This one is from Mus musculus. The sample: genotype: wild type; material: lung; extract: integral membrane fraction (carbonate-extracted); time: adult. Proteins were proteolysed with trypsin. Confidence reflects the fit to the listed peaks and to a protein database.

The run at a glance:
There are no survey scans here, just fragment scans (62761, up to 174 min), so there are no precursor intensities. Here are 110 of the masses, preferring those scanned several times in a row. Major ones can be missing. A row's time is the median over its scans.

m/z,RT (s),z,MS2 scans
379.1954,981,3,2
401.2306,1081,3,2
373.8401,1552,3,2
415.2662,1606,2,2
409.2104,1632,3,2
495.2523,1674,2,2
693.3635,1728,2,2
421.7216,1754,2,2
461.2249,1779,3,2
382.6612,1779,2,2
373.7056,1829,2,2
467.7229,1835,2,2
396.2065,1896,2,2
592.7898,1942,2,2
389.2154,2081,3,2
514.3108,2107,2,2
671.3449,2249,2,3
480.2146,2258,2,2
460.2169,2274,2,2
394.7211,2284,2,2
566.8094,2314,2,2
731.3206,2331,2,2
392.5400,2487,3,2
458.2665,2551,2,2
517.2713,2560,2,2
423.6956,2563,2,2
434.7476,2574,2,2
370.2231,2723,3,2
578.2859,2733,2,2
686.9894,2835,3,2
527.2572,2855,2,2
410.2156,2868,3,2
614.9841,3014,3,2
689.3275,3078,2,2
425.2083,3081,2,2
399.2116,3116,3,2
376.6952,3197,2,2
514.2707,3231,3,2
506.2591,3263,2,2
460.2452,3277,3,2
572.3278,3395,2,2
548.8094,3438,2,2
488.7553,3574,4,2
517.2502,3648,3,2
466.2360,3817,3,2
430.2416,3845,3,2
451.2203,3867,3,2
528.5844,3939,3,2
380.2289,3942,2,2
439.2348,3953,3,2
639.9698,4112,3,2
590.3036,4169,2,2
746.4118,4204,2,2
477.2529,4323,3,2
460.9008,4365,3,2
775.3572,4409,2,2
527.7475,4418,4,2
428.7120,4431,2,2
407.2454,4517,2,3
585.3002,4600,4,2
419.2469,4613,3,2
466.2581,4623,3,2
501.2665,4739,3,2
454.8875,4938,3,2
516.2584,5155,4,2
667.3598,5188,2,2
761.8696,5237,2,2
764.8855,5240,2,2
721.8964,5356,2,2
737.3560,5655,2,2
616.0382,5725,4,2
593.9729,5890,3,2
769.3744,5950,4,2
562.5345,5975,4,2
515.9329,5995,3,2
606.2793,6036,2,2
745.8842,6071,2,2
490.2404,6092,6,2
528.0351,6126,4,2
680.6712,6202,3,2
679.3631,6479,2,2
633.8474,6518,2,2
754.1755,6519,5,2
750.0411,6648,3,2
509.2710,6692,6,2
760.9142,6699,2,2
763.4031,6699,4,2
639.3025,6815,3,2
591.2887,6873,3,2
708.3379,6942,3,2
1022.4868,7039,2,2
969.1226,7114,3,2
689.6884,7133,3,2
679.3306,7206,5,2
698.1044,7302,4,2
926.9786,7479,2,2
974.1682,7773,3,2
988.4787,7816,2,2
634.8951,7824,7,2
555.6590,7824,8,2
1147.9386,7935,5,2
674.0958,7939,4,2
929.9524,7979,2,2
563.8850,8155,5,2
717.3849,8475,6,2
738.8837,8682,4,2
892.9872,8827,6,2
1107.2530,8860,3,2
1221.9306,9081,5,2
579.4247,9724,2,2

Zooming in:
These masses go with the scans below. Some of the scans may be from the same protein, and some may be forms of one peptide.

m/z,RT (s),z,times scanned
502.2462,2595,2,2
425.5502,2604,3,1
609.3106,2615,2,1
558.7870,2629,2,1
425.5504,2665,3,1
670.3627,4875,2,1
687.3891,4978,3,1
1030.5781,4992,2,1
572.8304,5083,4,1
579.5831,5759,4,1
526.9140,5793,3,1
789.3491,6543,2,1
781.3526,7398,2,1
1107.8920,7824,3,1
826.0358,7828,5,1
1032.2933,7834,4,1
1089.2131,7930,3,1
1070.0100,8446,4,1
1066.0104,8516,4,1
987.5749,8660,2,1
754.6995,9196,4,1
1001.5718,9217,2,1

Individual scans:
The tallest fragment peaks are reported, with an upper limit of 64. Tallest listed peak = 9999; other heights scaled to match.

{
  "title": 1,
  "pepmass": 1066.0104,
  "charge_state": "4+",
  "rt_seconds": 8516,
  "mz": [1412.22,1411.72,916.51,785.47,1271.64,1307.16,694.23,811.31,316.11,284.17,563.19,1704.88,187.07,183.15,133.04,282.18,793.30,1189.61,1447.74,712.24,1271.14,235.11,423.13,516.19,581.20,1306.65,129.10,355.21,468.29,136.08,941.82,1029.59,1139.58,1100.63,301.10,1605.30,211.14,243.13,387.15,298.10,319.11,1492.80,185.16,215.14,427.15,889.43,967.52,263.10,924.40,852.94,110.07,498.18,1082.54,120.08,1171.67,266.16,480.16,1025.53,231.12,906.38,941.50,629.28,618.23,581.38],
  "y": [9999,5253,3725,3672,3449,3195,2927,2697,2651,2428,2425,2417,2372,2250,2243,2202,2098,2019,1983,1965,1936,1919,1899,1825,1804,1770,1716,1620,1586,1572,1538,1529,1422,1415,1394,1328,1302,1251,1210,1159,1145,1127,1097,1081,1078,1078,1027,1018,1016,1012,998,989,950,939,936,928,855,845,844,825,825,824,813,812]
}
Peptide call: DFC[+57.0215]GTMVIEGEEAPIAYTLDDTKPDGTYAAIMGFILAHK (confidence 0.99)
From: Amine oxidase [flavin-containing] B (Maob, Q8BW75)
Ion assignments:
y26²⁺ iso1	1412.22
y26²⁺	1411.72
y8	916.51
y7	785.47
y23²⁺ iso1	1271.64
y24²⁺ iso1	1307.16
b6-H2O	694.23
b7	811.31
internal EGE	316.11
y2	284.17
b5-H2O	563.19
y16	1704.88
internal EG	187.07
internal PI-CO	183.15
immonium C(cam)	133.04
internal API	282.18
b7-H2O	793.30
y22²⁺	1189.61
b6	712.24
y23²⁺	1271.14
a2	235.11
b3	423.13
b5	581.20
y24²⁺	1306.65
y1-H2O	129.10
y3	355.21
y4	468.29
immonium Y	136.08
y9	1029.59
y10	1100.63
internal C[+57.0215]GT-H2O	301.10
internal PI	211.14
internal IE	243.13
internal GEEA	387.15
internal EGE-H2O	298.10
internal C[+57.0215]GT	319.11
y14	1492.80
internal TL	215.14
y18²⁺	967.52
b2	263.10
b8	924.40
y16²⁺	852.94
immonium H	110.07
y20²⁺	1082.54
immonium F	120.08
y11	1171.67
y2-H2O	266.16
b4	480.16
internal MV	231.12
b8-H2O	906.38
y26³⁺	941.50
y5	581.38

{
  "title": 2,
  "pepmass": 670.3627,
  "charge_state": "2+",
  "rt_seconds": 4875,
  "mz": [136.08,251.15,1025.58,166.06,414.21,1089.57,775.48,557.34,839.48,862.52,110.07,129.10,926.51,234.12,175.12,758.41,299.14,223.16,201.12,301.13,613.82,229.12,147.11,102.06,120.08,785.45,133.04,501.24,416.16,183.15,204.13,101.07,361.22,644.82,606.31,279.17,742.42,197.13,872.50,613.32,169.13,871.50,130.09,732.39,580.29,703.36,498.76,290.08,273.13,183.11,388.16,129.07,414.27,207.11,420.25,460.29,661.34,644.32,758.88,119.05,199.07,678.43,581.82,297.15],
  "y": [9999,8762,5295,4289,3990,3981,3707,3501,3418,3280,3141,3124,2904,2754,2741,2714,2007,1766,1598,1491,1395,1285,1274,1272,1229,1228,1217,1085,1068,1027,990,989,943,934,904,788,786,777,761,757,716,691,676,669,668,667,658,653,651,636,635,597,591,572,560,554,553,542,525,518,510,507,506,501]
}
Peptide call: IHYSPPLPM[+15.9949]LR (confidence 0.99)
From: Amine oxidase [flavin-containing] B (Maob, Q8BW75)
Ion assignments:
immonium Y	136.08
b2	251.15
y9-CH4SO	1025.58
b3	414.21
y9	1089.57
y7-CH4SO	775.48
y7	839.48
y8-CH4SO	862.52
immonium H	110.07
y8	926.51
y1	175.12
a2	223.16
internal HY	301.13
y10²⁺	613.82
b4	501.24
y6	742.42
b5-H2O	580.29
internal HY-CO	273.13
internal HYS	388.16
y7²⁺	420.25
y6-CH4SO	678.43
y10-CH4SO²⁺	581.82
Further peaks fit a co-eluting peptide: IDPIKREDAGEYQC[+57.0215]EISNPVSVR, 4+, precursor 669.58. Ions: b2 229.12, y3 361.22, y4 460.29, y5 557.34, y7 758.41, y8 871.50

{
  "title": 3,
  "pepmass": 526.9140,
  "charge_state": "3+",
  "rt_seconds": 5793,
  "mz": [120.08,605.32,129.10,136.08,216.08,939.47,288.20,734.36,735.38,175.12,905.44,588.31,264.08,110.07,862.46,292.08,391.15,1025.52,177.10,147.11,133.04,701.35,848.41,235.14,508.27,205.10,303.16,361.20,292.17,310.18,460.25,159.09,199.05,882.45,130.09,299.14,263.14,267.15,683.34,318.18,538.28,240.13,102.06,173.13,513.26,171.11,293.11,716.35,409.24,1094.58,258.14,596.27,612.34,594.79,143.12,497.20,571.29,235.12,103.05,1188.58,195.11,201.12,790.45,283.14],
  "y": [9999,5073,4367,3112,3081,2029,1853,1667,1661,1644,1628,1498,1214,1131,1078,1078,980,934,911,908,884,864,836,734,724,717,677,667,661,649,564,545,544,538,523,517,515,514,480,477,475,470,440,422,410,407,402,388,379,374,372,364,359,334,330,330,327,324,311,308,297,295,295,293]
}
Peptide call: C[+57.0215]MVYYKEPFWR (confidence 0.99)
From: Amine oxidase [flavin-containing] B (Maob, Q8BW75)
Ion assignments:
immonium F	120.08
y4	605.32
immonium Y	136.08
y5	734.36
y1	175.12
a2	264.08
y6	862.46
b2	292.08
b3	391.15
y7	1025.52
a1	133.04
internal VY-CO	235.14
y3	508.27
y4²⁺	303.16
y2	361.20
internal YK	292.17
immonium W	159.09
internal VY	263.14
internal KE-H2O	240.13
immonium E	102.06
y7²⁺	513.26
y5-H2O	716.35
internal KE	258.14
y8²⁺	594.79
y8	1188.58

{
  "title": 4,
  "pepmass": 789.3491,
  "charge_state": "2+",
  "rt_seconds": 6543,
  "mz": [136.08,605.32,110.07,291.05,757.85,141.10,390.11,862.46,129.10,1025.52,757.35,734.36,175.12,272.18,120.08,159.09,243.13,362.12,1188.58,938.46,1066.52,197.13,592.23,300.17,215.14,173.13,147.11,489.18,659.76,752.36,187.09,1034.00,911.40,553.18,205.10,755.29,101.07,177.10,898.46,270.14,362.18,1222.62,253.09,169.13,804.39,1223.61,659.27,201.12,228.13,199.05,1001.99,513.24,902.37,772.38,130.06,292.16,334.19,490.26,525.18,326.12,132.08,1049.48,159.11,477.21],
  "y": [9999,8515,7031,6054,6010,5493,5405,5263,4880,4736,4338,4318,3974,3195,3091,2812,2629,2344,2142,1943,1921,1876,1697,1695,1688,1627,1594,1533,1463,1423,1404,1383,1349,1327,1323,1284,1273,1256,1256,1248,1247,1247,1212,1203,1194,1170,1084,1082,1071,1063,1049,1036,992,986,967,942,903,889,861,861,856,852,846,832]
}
Against scan 3, this peptide measures about 1.04 Da lighter. Shared peaks include that scan's y1, y4, y5, y6, y7 and y8. Shifted by that mass: scan 3's b2 to 291.05, b3 to 390.11.
Peptide call: C[+39.9949]M[+15.9949]VYYKEPFWR (confidence 0.90)
From: Amine oxidase [flavin-containing] B (Maob, Q8BW75)
Ion assignments:
immonium Y	136.08
y4	605.32
b2	291.05
p-CH4SO²⁺ iso1	757.85
b3	390.11
y6	862.46
y7	1025.52
p-CH4SO²⁺	757.35
y5	734.36
y1	175.12
immonium F	120.08
immonium W	159.09
a3	362.12
y8	1188.58
b4-CH4SO	489.18
b4	553.18
internal YK	292.16
a4	525.18
b3-CH4SO	326.12

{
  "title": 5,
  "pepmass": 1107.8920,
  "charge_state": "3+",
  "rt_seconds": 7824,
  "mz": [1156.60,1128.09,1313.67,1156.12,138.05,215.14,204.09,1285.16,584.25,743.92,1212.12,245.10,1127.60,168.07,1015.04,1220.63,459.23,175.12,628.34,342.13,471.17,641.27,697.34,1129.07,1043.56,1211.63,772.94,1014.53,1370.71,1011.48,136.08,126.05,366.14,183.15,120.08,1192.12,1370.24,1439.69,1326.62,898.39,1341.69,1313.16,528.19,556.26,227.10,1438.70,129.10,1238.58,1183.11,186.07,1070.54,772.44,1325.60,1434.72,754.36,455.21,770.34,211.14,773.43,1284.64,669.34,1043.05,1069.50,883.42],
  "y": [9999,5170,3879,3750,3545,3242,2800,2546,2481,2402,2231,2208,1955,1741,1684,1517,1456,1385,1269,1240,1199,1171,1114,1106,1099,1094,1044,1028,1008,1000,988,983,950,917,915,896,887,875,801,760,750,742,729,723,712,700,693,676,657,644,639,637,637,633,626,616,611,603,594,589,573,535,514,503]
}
Peptide call: IPEDEIWQPEPESLD[+57.0215]VPARPITSTFLER (confidence 0.15); else IPEDEIWQPEPE[+57.0215]SLDVPARPITSTFLER (confidence 0.10); else IPEDEIWQPE[+57.0215]PESLDVPARPITSTFLER (confidence 0.10)
From: Amine oxidase [flavin-containing] B (Maob, Q8BW75), if the peptide is right
Ion assignments (first sequence):
y20²⁺	1156.12
b5	584.25
y13²⁺	743.92
y1	175.12
b6	697.34
y18²⁺ iso1	1043.56
y21-NH3²⁺	1211.63
b8	1011.48
a2	183.15
immonium F	120.08
y22²⁺	1313.16
a5	556.26
b4	455.21
b2	211.14
a6	669.34
y18²⁺	1043.05
b7	883.42

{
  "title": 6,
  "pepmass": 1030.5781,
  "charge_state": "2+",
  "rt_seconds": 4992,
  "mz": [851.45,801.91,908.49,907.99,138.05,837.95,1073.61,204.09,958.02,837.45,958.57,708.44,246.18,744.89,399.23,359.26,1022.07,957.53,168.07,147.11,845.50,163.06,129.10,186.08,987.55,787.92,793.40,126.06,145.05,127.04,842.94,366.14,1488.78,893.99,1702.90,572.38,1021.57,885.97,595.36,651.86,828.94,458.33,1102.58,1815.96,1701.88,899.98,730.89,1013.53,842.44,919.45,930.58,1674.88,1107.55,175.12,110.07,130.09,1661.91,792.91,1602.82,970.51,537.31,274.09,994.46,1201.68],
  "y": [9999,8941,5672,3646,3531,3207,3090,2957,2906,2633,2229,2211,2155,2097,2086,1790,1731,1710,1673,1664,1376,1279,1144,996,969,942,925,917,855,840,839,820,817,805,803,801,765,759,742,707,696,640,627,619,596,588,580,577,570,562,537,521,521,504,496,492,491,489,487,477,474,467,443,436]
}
Peptide call: LERPVIHIDQTGENVIVK (confidence 0.99)
From: Amine oxidase [flavin-containing] B (Maob, Q8BW75)
Ion assignments:
b15²⁺	851.45
b14²⁺	801.91
b16²⁺ iso1	908.49
b16²⁺	907.99
b9	1073.61
b17²⁺ iso1	958.02
b8	958.57
b6	708.44
y2	246.18
b13²⁺	744.89
b3	399.23
y3	359.26
p-NH3²⁺	1022.07
b17²⁺	957.53
y1	147.11
b7	845.50
y1-H2O	129.10
y9	987.55
b14-NH3²⁺	793.40
b15-NH3²⁺	842.94
b13	1488.78
y5	572.38
p-H2O²⁺	1021.57
b5	595.36
b11²⁺	651.86
y4	458.33
y10	1102.58
b15	1701.88
b15-H2O²⁺	842.44
a8	930.58
immonium H	110.07
y1-NH3	130.09
y15	1661.91
b14-H2O²⁺	792.91
b14	1602.82
y9-NH3	970.51
b9²⁺	537.31

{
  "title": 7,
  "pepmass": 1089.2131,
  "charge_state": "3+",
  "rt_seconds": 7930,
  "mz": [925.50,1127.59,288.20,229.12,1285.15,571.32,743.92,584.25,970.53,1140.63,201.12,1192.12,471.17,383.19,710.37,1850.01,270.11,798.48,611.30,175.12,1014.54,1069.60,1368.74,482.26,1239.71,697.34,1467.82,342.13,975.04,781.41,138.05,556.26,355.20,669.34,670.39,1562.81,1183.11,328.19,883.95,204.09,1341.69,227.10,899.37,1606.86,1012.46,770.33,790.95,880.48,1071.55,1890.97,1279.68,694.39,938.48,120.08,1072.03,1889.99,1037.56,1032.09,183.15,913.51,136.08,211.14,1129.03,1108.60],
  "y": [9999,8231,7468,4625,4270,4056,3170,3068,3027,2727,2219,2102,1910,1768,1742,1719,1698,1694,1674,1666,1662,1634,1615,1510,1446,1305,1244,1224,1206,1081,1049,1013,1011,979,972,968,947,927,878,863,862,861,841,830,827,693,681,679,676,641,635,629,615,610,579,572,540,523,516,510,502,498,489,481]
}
Peptide call: IPEDEIWQ[+0.9840]PEPESLDVPARPITSTFLER (confidence 0.90)
From: Amine oxidase [flavin-containing] B (Maob, Q8BW75)
Ion assignments:
y20²⁺	1127.59
y22²⁺	1285.15
y13²⁺	743.92
b5	584.25
y21²⁺	1192.12
internal PEDE	471.17
internal DVPA	383.19
y1	175.12
y18²⁺	1014.54
b6	697.34
internal PED	342.13
a5	556.26
a6	669.34
y21-H2O²⁺	1183.11
internal LDV	328.19
y23²⁺	1341.69
b8	1012.46
internal PEDEIW	770.33
y12²⁺	694.39
immonium F	120.08
a2	183.15
b2	211.14

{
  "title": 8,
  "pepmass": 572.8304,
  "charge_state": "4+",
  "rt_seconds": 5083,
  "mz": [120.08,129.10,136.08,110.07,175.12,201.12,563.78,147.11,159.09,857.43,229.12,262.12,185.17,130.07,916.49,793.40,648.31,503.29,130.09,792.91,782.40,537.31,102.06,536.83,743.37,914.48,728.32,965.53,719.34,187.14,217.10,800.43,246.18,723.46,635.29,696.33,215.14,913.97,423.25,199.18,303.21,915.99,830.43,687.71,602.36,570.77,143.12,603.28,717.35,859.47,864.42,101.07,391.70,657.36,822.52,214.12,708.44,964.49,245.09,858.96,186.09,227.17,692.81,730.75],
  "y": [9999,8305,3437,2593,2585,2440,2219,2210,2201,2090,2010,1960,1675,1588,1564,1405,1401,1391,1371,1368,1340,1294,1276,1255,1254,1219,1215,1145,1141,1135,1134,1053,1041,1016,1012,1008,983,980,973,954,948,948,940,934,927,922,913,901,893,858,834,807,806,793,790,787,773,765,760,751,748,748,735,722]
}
Against scan 6, this peptide measures about 228.15 Da heavier. The peaks in common include scan 6's y1 and y2. Shifted by that mass, divided by the ion's charge: that scan's b13²⁺ to 858.96 (b15²⁺ here), b14²⁺ to 915.99 (b16²⁺ here), b15²⁺ to 965.53 (b17²⁺ here).
Peptide call: VKLERPVIHIDQ[+0.9840]TGENVIVK (confidence 0.70); else VKLERPVIHIDQTGEN[+0.9840]VIVK (confidence 0.25)
From: Amine oxidase [flavin-containing] B (Maob, Q8BW75)
Ion assignments (first sequence):
y1-H2O	129.10
immonium H	110.07
y1	147.11
b16²⁺ iso1	916.49
y1-NH3	130.09
immonium E	102.06
b9²⁺	536.83
b17²⁺	965.53
y2	246.18
b6	723.46
b16²⁺	915.99
y18³⁺	687.71
y8	859.47
b7	822.52
b15²⁺	858.96

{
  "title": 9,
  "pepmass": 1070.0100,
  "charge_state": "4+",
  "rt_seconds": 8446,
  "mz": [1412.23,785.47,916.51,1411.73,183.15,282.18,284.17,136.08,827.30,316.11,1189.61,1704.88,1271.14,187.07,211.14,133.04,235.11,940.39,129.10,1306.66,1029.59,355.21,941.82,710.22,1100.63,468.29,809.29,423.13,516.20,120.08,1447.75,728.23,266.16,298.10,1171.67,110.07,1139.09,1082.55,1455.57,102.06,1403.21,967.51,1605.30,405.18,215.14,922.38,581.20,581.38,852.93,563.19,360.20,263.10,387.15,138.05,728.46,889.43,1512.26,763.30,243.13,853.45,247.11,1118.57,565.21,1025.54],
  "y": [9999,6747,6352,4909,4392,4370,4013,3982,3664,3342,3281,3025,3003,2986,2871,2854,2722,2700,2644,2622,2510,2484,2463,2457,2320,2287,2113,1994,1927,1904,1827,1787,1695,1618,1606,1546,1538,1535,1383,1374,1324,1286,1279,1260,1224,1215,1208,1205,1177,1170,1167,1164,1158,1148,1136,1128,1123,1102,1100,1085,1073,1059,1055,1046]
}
Relative to scan 1, the neutral mass is about 16.00 Da heavier. Shared peaks include scan 1's y16, y16²⁺, y18²⁺, y20²⁺, y22²⁺, y23²⁺, y24²⁺ and y26²⁺. Moved by the same mass: that scan's b6 to 728.23, b7 to 827.30, b8 to 940.39.
Peptide call: DFC[+57.0215]GTM[+15.9949]VIEGEEAPIAYTLDDTKPDGTYAAIMGFILAHK (confidence 0.99)
From: Amine oxidase [flavin-containing] B (Maob, Q8BW75)
Ion assignments:
y26²⁺ iso1	1412.23
y7	785.47
y8	916.51
y26²⁺	1411.73
internal PI-CO	183.15
internal API	282.18
y2	284.17
immonium Y	136.08
b7	827.30
internal EGE	316.11
y22²⁺	1189.61
y16	1704.88
y23²⁺	1271.14
internal EG	187.07
internal PI	211.14
immonium C(cam)	133.04
a2	235.11
b8	940.39
y1-H2O	129.10
y24²⁺	1306.66
y9	1029.59
y3	355.21
b6-H2O	710.22
y10	1100.63
y4	468.29
b7-H2O	809.29
b3	423.13
immonium F	120.08
b6	728.23
y2-H2O	266.16
internal EGE-H2O	298.10
y11	1171.67
immonium H	110.07
y21²⁺	1139.09
y20²⁺	1082.55
b13	1455.57
immonium E	102.06
y26-NH3²⁺	1403.21
y18²⁺	967.51
internal GTM[+15.9949]V	405.18
internal TL	215.14
b8-H2O	922.38
b5	581.20
y5	581.38
y16²⁺	852.93
b5-H2O	563.19
internal M[+15.9949]VI	360.20
b2	263.10
internal GEEA	387.15
y6	728.46
internal IE	243.13
internal M[+15.9949]V	247.11

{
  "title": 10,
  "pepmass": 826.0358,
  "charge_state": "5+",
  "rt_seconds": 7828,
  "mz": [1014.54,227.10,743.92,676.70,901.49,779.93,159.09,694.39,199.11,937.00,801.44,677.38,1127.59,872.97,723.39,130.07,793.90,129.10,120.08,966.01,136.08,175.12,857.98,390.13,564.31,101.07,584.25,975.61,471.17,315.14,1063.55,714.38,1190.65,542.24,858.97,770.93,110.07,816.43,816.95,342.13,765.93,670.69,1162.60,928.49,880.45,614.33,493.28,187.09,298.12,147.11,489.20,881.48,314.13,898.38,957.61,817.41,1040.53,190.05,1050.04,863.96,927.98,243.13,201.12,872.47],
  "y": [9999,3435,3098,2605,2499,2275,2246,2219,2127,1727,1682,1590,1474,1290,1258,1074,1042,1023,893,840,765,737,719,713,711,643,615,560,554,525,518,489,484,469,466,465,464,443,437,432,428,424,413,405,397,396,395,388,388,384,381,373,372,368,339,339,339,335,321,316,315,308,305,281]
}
Against scan 7, the neutral mass is about 860.53 Da heavier. Shared peaks include that scan's y1, y12²⁺, y13²⁺, y18²⁺ and y20²⁺.
Peptide call: EILHAIGKIPEDEIWQPEPESLDVPARPITSTFLER (confidence 0.90)
From: Amine oxidase [flavin-containing] B (Maob, Q8BW75)
Ion assignments:
y18²⁺	1014.54
internal PE	227.10
y13²⁺	743.92
y18³⁺	676.70
y16²⁺	901.49
b14²⁺	779.93
immonium W	159.09
y12²⁺	694.39
internal PE-CO	199.11
b16²⁺	937.00
y14²⁺	801.44
y20²⁺	1127.59
b15²⁺	872.97
b13²⁺	723.39
immonium F	120.08
y17²⁺	966.01
y1	175.12
y15²⁺	857.98
b5	564.31
immonium Q	101.07
internal PEDEI	584.25
internal PEDE	471.17
internal WQ	315.14
b13-H2O²⁺	714.38
internal PESLD	542.24
b14-H2O²⁺	770.93
immonium H	110.07
internal PED	342.13
b4	493.28
internal PES	314.13
b18²⁺	1050.04
b15-H2O²⁺	863.96
b2	243.13
internal SL	201.12

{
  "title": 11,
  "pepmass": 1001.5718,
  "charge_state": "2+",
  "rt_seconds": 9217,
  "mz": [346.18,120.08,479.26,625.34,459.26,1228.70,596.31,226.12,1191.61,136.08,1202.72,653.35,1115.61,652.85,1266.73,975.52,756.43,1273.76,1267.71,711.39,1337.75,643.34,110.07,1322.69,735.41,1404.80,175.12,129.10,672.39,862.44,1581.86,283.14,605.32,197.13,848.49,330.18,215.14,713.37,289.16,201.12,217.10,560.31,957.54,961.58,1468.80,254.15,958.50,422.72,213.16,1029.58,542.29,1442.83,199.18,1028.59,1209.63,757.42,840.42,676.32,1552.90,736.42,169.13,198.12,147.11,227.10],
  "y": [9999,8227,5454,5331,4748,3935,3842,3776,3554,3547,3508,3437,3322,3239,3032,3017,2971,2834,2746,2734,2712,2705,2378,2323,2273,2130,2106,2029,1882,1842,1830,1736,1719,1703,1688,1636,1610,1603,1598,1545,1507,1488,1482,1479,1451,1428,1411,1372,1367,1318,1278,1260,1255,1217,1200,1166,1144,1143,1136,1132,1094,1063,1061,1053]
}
Peptide call: [+27.9949]-LFGLTTILSATALGFLAHK (confidence 0.85)
From: Amine oxidase [flavin-containing] B (Maob, Q8BW75)
Ion assignments:
b3	346.18
immonium F	120.08
b4	459.26
y12	1228.70
y11	1115.61
b7-H2O	756.43
b6-H2O	643.34
immonium H	110.07
y1-H2O	129.10
y6	672.39
y17-H2O²⁺	848.49
b2	289.16
b5	560.31
y9	957.54
y10 iso1	1029.58
b5-H2O	542.29
y14	1442.83
y10	1028.59
y1	147.11

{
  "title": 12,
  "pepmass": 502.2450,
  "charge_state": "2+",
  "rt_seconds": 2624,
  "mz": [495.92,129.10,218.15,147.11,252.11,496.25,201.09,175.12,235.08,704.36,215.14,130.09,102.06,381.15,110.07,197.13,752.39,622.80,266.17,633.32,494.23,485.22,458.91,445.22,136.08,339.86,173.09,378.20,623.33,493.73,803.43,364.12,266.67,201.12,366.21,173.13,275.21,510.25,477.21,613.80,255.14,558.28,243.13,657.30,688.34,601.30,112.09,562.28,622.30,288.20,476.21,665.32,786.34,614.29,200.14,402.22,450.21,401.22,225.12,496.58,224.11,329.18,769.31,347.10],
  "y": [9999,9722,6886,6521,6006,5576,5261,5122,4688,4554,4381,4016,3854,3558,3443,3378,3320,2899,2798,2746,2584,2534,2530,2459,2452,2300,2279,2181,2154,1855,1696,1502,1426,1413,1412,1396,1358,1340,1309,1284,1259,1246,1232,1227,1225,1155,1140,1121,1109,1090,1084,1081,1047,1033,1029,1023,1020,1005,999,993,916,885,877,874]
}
Peptide call: NHEIYEAK (confidence 0.99)
From: Amine oxidase [flavin-containing] B (Maob, Q8BW75)
Ion assignments:
y1-H2O	129.10
y2	218.15
y1	147.11
b2	252.11
b2-NH3	235.08
y1-NH3	130.09
immonium E	102.06
b3	381.15
immonium H	110.07
y6	752.39
b4	494.23
y7²⁺	445.22
immonium Y	136.08
p-NH3²⁺	493.73
b3-NH3	364.12
y2-NH3	201.12
y4	510.25
b4-NH3	477.21
b5	657.30
b6	786.34
y2-H2O	200.14
a2	224.11
y3-H2O	329.18
b6-NH3	769.31

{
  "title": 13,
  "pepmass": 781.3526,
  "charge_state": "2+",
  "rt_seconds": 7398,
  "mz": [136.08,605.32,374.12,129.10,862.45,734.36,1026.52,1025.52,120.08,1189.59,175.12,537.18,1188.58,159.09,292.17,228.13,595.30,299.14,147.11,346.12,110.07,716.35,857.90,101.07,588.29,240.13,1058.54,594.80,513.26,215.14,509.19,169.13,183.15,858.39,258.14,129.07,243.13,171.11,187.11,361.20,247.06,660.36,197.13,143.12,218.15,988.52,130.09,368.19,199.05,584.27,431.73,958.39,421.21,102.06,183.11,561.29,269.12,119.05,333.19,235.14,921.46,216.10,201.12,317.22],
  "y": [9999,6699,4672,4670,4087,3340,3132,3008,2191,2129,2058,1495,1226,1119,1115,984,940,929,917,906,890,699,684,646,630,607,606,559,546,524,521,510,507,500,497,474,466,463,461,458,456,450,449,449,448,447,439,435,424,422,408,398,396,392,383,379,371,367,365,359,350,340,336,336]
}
Relative to scan 4, the neutral mass is about 15.99 Da lighter. Recurring here: scan 4's y1, y4, y5, y6, y7 and y8. Moved by the same mass: scan 4's b3 to 374.12, b4 to 537.18.
Peptide call: C[+39.9949]MVYYKEPFWR (confidence 0.75)
From: Amine oxidase [flavin-containing] B (Maob, Q8BW75), if the peptide is right
Ion assignments:
immonium Y	136.08
y4	605.32
b3	374.12
y6	862.45
y5	734.36
y7 iso1	1026.52
y7	1025.52
immonium F	120.08
y1	175.12
b4	537.18
y8	1188.58
immonium W	159.09
internal YK	292.17
a3	346.12
y5-H2O	716.35
y4-NH3	588.29
internal KE-H2O	240.13
y8²⁺	594.80
y7²⁺	513.26
a4	509.19
internal KE	258.14
y2	361.20
a2	247.06
internal YYKE	584.27
y6²⁺	431.73
internal YKE	421.21
immonium E	102.06

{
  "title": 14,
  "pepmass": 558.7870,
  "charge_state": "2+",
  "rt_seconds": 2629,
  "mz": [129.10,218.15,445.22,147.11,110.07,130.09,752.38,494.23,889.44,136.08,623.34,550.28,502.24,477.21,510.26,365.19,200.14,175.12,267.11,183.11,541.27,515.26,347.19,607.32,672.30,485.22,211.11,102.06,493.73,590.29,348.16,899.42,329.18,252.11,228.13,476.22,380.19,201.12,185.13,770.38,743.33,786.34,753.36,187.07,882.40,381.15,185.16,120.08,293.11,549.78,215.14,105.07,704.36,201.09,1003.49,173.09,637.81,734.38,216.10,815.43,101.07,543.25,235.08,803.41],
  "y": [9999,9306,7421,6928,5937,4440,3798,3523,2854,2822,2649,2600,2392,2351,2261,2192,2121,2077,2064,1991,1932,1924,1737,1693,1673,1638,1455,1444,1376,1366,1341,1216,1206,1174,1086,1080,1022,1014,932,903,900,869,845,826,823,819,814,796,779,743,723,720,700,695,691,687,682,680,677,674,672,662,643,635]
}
Against scan 12, this peptide measures about 113.08 Da heavier. Shared peaks include that scan's y1, y2, y4, y6 and y7²⁺. Moved by the same mass: that scan's b2 to 365.19 (b3 here), b3 to 494.23 (b4 here), b4 to 607.32 (b5 here), b5 to 770.38 (b6 here), b6 to 899.42 (b7 here).
Peptide call: LNHEIYEAK (confidence 0.99)
From: Amine oxidase [flavin-containing] B (Maob, Q8BW75)
Ion assignments:
y1-H2O	129.10
y2	218.15
y7²⁺	445.22
y1	147.11
immonium H	110.07
y1-NH3	130.09
y6	752.38
b4	494.23
y7	889.44
immonium Y	136.08
y5	623.34
p-NH3²⁺	550.28
y8²⁺	502.24
b4-NH3	477.21
y4	510.26
b3	365.19
a2	200.14
internal HE	267.11
b5	607.32
b2-NH3	211.11
immonium E	102.06
y8-NH3²⁺	493.73
b5-NH3	590.29
b3-NH3	348.16
b7	899.42
y3-H2O	329.18
internal NH	252.11
b2	228.13
internal HEI	380.19
y2-NH3	201.12
b6	770.38
b7-NH3	882.40
internal NHE	381.15
internal YE	293.11
p-H2O²⁺	549.78
internal EA	201.09
y8	1003.49
internal EA-CO	173.09
internal HEIY	543.25

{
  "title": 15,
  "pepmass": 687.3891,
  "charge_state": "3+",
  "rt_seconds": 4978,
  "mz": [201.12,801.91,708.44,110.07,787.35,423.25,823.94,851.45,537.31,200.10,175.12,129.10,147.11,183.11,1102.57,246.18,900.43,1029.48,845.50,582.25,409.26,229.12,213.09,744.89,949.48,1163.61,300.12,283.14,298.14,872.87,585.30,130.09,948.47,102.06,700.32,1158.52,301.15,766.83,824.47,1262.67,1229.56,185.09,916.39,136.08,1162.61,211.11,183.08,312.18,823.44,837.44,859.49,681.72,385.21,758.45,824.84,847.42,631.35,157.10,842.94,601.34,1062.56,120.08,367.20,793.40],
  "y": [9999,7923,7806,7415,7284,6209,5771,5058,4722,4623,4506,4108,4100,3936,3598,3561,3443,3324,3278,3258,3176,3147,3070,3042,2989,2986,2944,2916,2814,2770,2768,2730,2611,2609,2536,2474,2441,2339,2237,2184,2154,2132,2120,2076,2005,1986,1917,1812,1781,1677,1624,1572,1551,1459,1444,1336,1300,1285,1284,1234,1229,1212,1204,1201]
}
Same neutral mass as scan 6, in a different charge state and at about the same time. Shared peaks include scan 6's b7, b9²⁺, b13²⁺, b14²⁺, b15²⁺, y1, y2 and y10.
Peptide call: LERPVIHIDQTGENVIVK (confidence 0.99)
From: Amine oxidase [flavin-containing] B (Maob, Q8BW75)
Ion assignments:
b14²⁺	801.91
b6	708.44
immonium H	110.07
b7²⁺	423.25
b15²⁺	851.45
b9²⁺	537.31
y1-H2O	129.10
y1	147.11
y10	1102.57
y2	246.18
b7	845.50
b13²⁺	744.89
y1-NH3	130.09
immonium E	102.06
y8	859.49
p-NH3³⁺	681.72
b15-NH3²⁺	842.94
b10²⁺	601.34
b14-NH3²⁺	793.40
Further peaks fit a co-eluting peptide: EVSPDSSEAEELSDC[+57.0215]LHR, 3+, precursor 687.30. Ions: y1 175.12, b2 229.12, y2 312.18, y4 585.30, y5 700.32, y6 787.35, y7 900.43, y8 1029.48, y9 1158.52, y10 1229.56

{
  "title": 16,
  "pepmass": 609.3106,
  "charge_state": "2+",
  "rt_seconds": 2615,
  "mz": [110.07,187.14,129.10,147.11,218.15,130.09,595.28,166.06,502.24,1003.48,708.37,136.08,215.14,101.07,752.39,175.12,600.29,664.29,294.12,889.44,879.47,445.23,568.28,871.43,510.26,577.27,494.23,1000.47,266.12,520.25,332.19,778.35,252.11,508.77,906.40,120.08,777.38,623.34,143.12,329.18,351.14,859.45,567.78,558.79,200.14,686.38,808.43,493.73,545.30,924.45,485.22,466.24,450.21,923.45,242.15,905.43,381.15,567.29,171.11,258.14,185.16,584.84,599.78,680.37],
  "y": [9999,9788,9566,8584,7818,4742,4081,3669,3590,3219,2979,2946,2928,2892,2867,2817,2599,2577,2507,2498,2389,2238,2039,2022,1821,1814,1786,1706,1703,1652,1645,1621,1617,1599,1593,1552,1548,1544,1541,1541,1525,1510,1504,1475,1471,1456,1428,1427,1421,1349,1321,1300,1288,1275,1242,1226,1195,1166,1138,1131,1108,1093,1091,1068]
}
Relative to scan 14, the neutral mass is about 101.05 Da heavier. The peaks in common include that scan's y2, y4, y5, y6, y7, y7²⁺, y8 and y8²⁺. Moved by the same mass: that scan's b2 to 329.18 (b3 here), b3 to 466.24 (b4 here), b4 to 595.28 (b5 here), b5 to 708.37 (b6 here), b6 to 871.43 (b7 here).
Peptide call: TLNHEIYEAK (confidence 0.99)
From: Amine oxidase [flavin-containing] B (Maob, Q8BW75)
Ion assignments:
immonium H	110.07
a2	187.14
y1-H2O	129.10
y1	147.11
y2	218.15
y1-NH3	130.09
b5	595.28
y8²⁺	502.24
y8	1003.48
b6	708.37
immonium Y	136.08
b2	215.14
y6	752.39
y7	889.44
y7²⁺	445.23
b7	871.43
y4	510.26
b5-H2O	577.27
internal LNHE	494.23
b8	1000.47
internal NH	252.11
y5	623.34
b3	329.18
y9²⁺	558.79
y2-H2O	200.14
y8-NH3²⁺	493.73
b4	466.24
internal NHE	381.15
a5	567.29
a6	680.37

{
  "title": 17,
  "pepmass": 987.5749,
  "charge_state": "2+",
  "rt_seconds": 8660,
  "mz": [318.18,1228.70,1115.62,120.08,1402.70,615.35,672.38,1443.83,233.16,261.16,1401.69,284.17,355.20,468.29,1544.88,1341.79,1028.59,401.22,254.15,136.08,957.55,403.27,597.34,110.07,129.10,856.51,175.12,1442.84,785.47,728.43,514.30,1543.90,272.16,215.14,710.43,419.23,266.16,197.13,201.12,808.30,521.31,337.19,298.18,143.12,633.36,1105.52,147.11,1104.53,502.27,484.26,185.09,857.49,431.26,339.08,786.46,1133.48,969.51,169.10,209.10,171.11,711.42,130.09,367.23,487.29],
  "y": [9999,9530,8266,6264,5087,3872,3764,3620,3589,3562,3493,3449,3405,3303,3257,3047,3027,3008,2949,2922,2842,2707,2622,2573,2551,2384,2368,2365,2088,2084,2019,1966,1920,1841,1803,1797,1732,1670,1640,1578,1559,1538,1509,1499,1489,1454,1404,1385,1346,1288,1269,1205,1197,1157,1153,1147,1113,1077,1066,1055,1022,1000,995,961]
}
Relative to scan 11, the neutral mass is about 27.99 Da lighter. Shared peaks include scan 11's y1, y6, y9, y10, y11, y12 and y14. Shifted by that mass: scan 11's b2 to 261.16, b3 to 318.18, b4 to 431.26.
Peptide call: LFGLTTILSATALGFLAHK (confidence 0.99)
From: Amine oxidase [flavin-containing] B (Maob, Q8BW75)
Ion assignments:
b3	318.18
y12	1228.70
y11	1115.62
immonium F	120.08
y5	615.35
y6	672.38
a2	233.16
b2	261.16
y2	284.17
y3	355.20
y4	468.29
y13	1341.79
y10	1028.59
internal GLT-H2O	254.15
y9	957.55
a4	403.27
immonium H	110.07
y1-H2O	129.10
y8	856.51
y14	1442.84
y7	785.47
b7-H2O	728.43
b5-H2O	514.30
y15	1543.90
internal GLT	272.16
internal LT	215.14
internal FGLT	419.23
y2-H2O	266.16
internal LT-H2O	197.13
internal LS	201.12
internal GL-CO	143.12
b6	633.36
y1	147.11
y17²⁺	857.49
b4	431.26
internal AH	209.10
internal GL	171.11
y1-NH3	130.09

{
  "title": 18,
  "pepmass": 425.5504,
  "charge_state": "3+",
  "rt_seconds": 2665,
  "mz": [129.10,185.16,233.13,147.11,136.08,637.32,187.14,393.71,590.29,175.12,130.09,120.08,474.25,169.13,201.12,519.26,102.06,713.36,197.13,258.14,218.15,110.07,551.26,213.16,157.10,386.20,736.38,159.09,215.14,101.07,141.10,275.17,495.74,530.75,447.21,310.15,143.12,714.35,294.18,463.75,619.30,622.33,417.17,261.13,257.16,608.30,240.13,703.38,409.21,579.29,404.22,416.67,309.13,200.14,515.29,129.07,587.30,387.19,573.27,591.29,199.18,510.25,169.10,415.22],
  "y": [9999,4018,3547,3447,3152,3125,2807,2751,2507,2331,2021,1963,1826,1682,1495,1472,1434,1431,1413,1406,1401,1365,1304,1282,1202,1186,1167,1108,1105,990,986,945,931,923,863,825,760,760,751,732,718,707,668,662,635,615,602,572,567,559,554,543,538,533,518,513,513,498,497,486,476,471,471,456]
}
Peptide call: TLNH[+57.0215]EIYEAK (confidence 0.35); else TLNHEIYE[+57.0215]AK (confidence 0.25); else TLNHE[+57.0215]IYEAK (confidence 0.05)
From: Amine oxidase [flavin-containing] B (Maob, Q8BW75), if the peptide is right
Ion assignments (first sequence):
y1-H2O	129.10
y1	147.11
immonium Y	136.08
a2	187.14
y1-NH3	130.09
y2-NH3	201.12
immonium E	102.06
b2-H2O	197.13
y2	218.15
immonium H	110.07
internal LNH[+57.0215]E	551.26
b2	215.14
y8²⁺	530.75
y2-H2O	200.14
y9²⁺	587.30
y4	510.25

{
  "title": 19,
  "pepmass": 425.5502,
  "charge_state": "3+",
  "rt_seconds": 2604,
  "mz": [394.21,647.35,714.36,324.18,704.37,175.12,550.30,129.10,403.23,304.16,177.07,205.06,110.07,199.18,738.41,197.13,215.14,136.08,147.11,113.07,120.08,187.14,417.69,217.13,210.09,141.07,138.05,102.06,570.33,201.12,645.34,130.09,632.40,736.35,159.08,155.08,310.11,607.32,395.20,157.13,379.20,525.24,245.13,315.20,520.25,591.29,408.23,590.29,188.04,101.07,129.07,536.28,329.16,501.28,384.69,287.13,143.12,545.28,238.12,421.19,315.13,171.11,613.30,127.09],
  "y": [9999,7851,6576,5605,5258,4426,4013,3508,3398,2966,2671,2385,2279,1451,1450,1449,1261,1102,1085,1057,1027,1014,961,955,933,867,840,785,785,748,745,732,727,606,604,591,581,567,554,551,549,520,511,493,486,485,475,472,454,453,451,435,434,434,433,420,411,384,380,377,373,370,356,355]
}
Peptide call: unknown

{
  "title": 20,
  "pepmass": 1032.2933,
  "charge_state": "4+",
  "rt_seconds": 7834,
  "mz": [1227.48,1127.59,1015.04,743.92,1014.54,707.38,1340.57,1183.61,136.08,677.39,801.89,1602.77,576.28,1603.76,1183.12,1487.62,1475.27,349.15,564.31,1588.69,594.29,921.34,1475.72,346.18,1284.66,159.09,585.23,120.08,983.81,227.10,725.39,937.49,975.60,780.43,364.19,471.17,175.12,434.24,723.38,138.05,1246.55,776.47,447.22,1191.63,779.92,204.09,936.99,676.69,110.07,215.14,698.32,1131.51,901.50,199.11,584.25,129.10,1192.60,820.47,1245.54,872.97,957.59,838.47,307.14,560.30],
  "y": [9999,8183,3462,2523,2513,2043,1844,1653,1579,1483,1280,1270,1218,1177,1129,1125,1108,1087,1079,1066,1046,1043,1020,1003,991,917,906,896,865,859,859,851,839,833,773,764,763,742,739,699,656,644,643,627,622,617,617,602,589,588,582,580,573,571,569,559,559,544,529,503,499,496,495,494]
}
Same neutral mass as scan 10, in a different charge state and at about the same time. Recurring here: scan 10's b15²⁺, b16²⁺, y1, y13²⁺, y16²⁺, y18²⁺, y18³⁺ and y20²⁺.
Peptide call: EILHAIGKIPEDEIWQPEPESLDVPARPITSTFLER (confidence 0.90)
From: Amine oxidase [flavin-containing] B (Maob, Q8BW75)
Ion assignments:
y20²⁺	1127.59
y18²⁺ iso1	1015.04
y13²⁺	743.92
y18²⁺	1014.54
b6	677.39
y21-NH3²⁺	1183.12
b5	564.31
y22²⁺	1284.66
immonium W	159.09
immonium F	120.08
y24³⁺	937.49
b9	975.60
b14²⁺ iso1	780.43
internal PEDE	471.17
y1	175.12
b13²⁺	723.38
y21²⁺	1191.63
b14²⁺	779.92
b16²⁺	936.99
y18³⁺	676.69
immonium H	110.07
a2	215.14
y16²⁺	901.50
b15²⁺	872.97
b9-H2O	957.59

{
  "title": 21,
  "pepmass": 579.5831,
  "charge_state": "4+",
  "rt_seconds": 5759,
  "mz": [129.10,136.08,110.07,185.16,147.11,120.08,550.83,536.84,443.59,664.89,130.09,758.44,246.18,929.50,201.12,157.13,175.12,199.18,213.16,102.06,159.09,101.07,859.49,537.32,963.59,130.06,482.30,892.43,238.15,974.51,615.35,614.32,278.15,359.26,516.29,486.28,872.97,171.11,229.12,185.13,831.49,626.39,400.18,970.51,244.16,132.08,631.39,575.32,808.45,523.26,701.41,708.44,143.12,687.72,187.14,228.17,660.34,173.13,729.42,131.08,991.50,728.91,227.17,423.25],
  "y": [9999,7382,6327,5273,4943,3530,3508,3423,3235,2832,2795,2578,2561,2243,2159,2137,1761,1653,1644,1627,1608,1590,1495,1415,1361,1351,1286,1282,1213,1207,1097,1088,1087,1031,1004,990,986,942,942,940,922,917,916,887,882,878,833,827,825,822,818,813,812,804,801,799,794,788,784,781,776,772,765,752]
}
Compared with scan 15, the neutral mass is about 255.16 Da heavier. Recurring here: that scan's y1, y2 and y8. Moved by the same mass, divided by the ion's charge: scan 15's b7²⁺ to 550.83 (b9²⁺ here), b9²⁺ to 664.89 (b11²⁺ here), b10²⁺ to 728.91 (b12²⁺ here), b14²⁺ to 929.50 (b16²⁺ here).
Peptide call: [+27.9949]-VKLERPVIHIDQTGENVIVK (confidence 0.55)
From: Amine oxidase [flavin-containing] B (Maob, Q8BW75), if the peptide is right
Ion assignments:
y1-H2O	129.10
immonium H	110.07
y1	147.11
b9²⁺	550.83
b11³⁺	443.59
b11²⁺	664.89
y1-NH3	130.09
y7	758.44
y2	246.18
b16²⁺	929.50
immonium E	102.06
immonium Q	101.07
y8	859.49
b8²⁺	482.30
b2-H2O	238.15
y3	359.26
b12³⁺	486.28
b3²⁺	185.13
internal GENV	400.18
p-NH3⁴⁺	575.32
y6	701.41
a2	228.17
b12²⁺	728.91

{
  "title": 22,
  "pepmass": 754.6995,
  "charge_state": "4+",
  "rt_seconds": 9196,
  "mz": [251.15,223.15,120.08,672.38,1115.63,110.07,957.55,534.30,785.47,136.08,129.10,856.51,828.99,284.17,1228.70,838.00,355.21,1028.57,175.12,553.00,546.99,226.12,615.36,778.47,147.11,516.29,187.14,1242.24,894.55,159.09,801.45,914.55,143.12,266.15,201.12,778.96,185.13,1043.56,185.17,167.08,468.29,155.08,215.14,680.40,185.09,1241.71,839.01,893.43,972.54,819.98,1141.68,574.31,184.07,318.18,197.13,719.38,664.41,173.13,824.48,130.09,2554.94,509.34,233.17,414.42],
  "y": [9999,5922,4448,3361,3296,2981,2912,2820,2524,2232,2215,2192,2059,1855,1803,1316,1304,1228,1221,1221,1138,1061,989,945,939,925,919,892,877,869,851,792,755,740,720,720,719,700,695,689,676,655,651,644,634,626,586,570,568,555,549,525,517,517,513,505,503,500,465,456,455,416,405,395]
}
Compared with scan 17, the neutral mass is about 1041.63 Da heavier. Recurring here: scan 17's y5, y6, y7, y8, y9, y10, y11 and y12.
Peptide call: HLPSVPGLLKLFGLTTILSATALGFLAHK (confidence 0.99)
From: Amine oxidase [flavin-containing] B (Maob, Q8BW75)
Ion assignments:
b2	251.15
a2	223.15
immonium F	120.08
y6	672.38
y11	1115.63
immonium H	110.07
y9	957.55
b5	534.30
y7	785.47
y1-H2O	129.10
y8	856.51
y16²⁺	828.99
y2	284.17
y12	1228.70
b16²⁺	838.00
y3	355.21
y10	1028.57
y16³⁺	553.00
y5	615.36
b15-H2O²⁺	778.47
y1	147.11
b5-H2O	516.29
internal LT-CO	187.14
b17²⁺	894.55
b8	801.45
b9	914.55
internal LS	201.12
b15-NH3²⁺	778.96
internal AL	185.13
internal PS-H2O	167.08
y4	468.29
internal PG	155.08
internal LT	215.14
b13²⁺	680.40
internal PS	185.09
y16-H2O²⁺	819.98
internal LFG	318.18
internal VP	197.13
internal LS-CO	173.13
y1-NH3	130.09
internal PGLLK	509.34

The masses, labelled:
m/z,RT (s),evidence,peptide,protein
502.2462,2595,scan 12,NHEIYEAK,Maob
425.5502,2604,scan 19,unknown,-
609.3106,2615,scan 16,TLNHEIYEAK,Maob
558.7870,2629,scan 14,LNHEIYEAK,Maob
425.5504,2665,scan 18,TLNH[+57.0215]EIYEAK (only a guess),"Maob, if the peptide is right"
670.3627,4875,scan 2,IHYSPPLPM[+15.9949]LR,Maob
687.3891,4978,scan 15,LERPVIHIDQTGENVIVK,Maob
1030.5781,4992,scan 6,LERPVIHIDQTGENVIVK,Maob
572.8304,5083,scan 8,VKLERPVIHIDQ[+0.9840]TGENVIVK (site uncertain),Maob
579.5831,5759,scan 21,[+27.9949]-VKLERPVIHIDQTGENVIVK (uncertain),"Maob, if the peptide is right"
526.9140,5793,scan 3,C[+57.0215]MVYYKEPFWR,Maob
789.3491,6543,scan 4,C[+39.9949]M[+15.9949]VYYKEPFWR,Maob
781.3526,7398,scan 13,C[+39.9949]MVYYKEPFWR (uncertain),"Maob, if the peptide is right"
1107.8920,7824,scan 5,IPEDEIWQPEPESLD[+57.0215]VPARPITSTFLER (only a guess),"Maob, if the peptide is right"
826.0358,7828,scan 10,EILHAIGKIPEDEIWQPEPESLDVPARPITSTFLER,Maob
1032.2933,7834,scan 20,EILHAIGKIPEDEIWQPEPESLDVPARPITSTFLER,Maob
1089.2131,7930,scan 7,IPEDEIWQ[+0.9840]PEPESLDVPARPITSTFLER,Maob
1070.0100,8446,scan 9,DFC[+57.0215]GTM[+15.9949]VIEGEEAPIAYTLDDTKPDGTYAAIMGFILAHK,Maob
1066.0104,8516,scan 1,DFC[+57.0215]GTMVIEGEEAPIAYTLDDTKPDGTYAAIMGFILAHK,Maob
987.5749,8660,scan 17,LFGLTTILSATALGFLAHK,Maob
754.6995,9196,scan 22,HLPSVPGLLKLFGLTTILSATALGFLAHK,Maob
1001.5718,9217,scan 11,[+27.9949]-LFGLTTILSATALGFLAHK,Maob

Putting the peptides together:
- Scans 1, 2, 3, 4, 6, 7, 8, 9, 10, 11, 12, 14, 15, 16, 17, 20 and 22: 12 peptides of Amine oxidase [flavin-containing] B (Maob, Q8BW75). These scans cover residues 229-258, 272-282, 297-307, 310-348 and 449-513 of its 520 residues. Scans 5, 13, 18 and 21 may belong here too.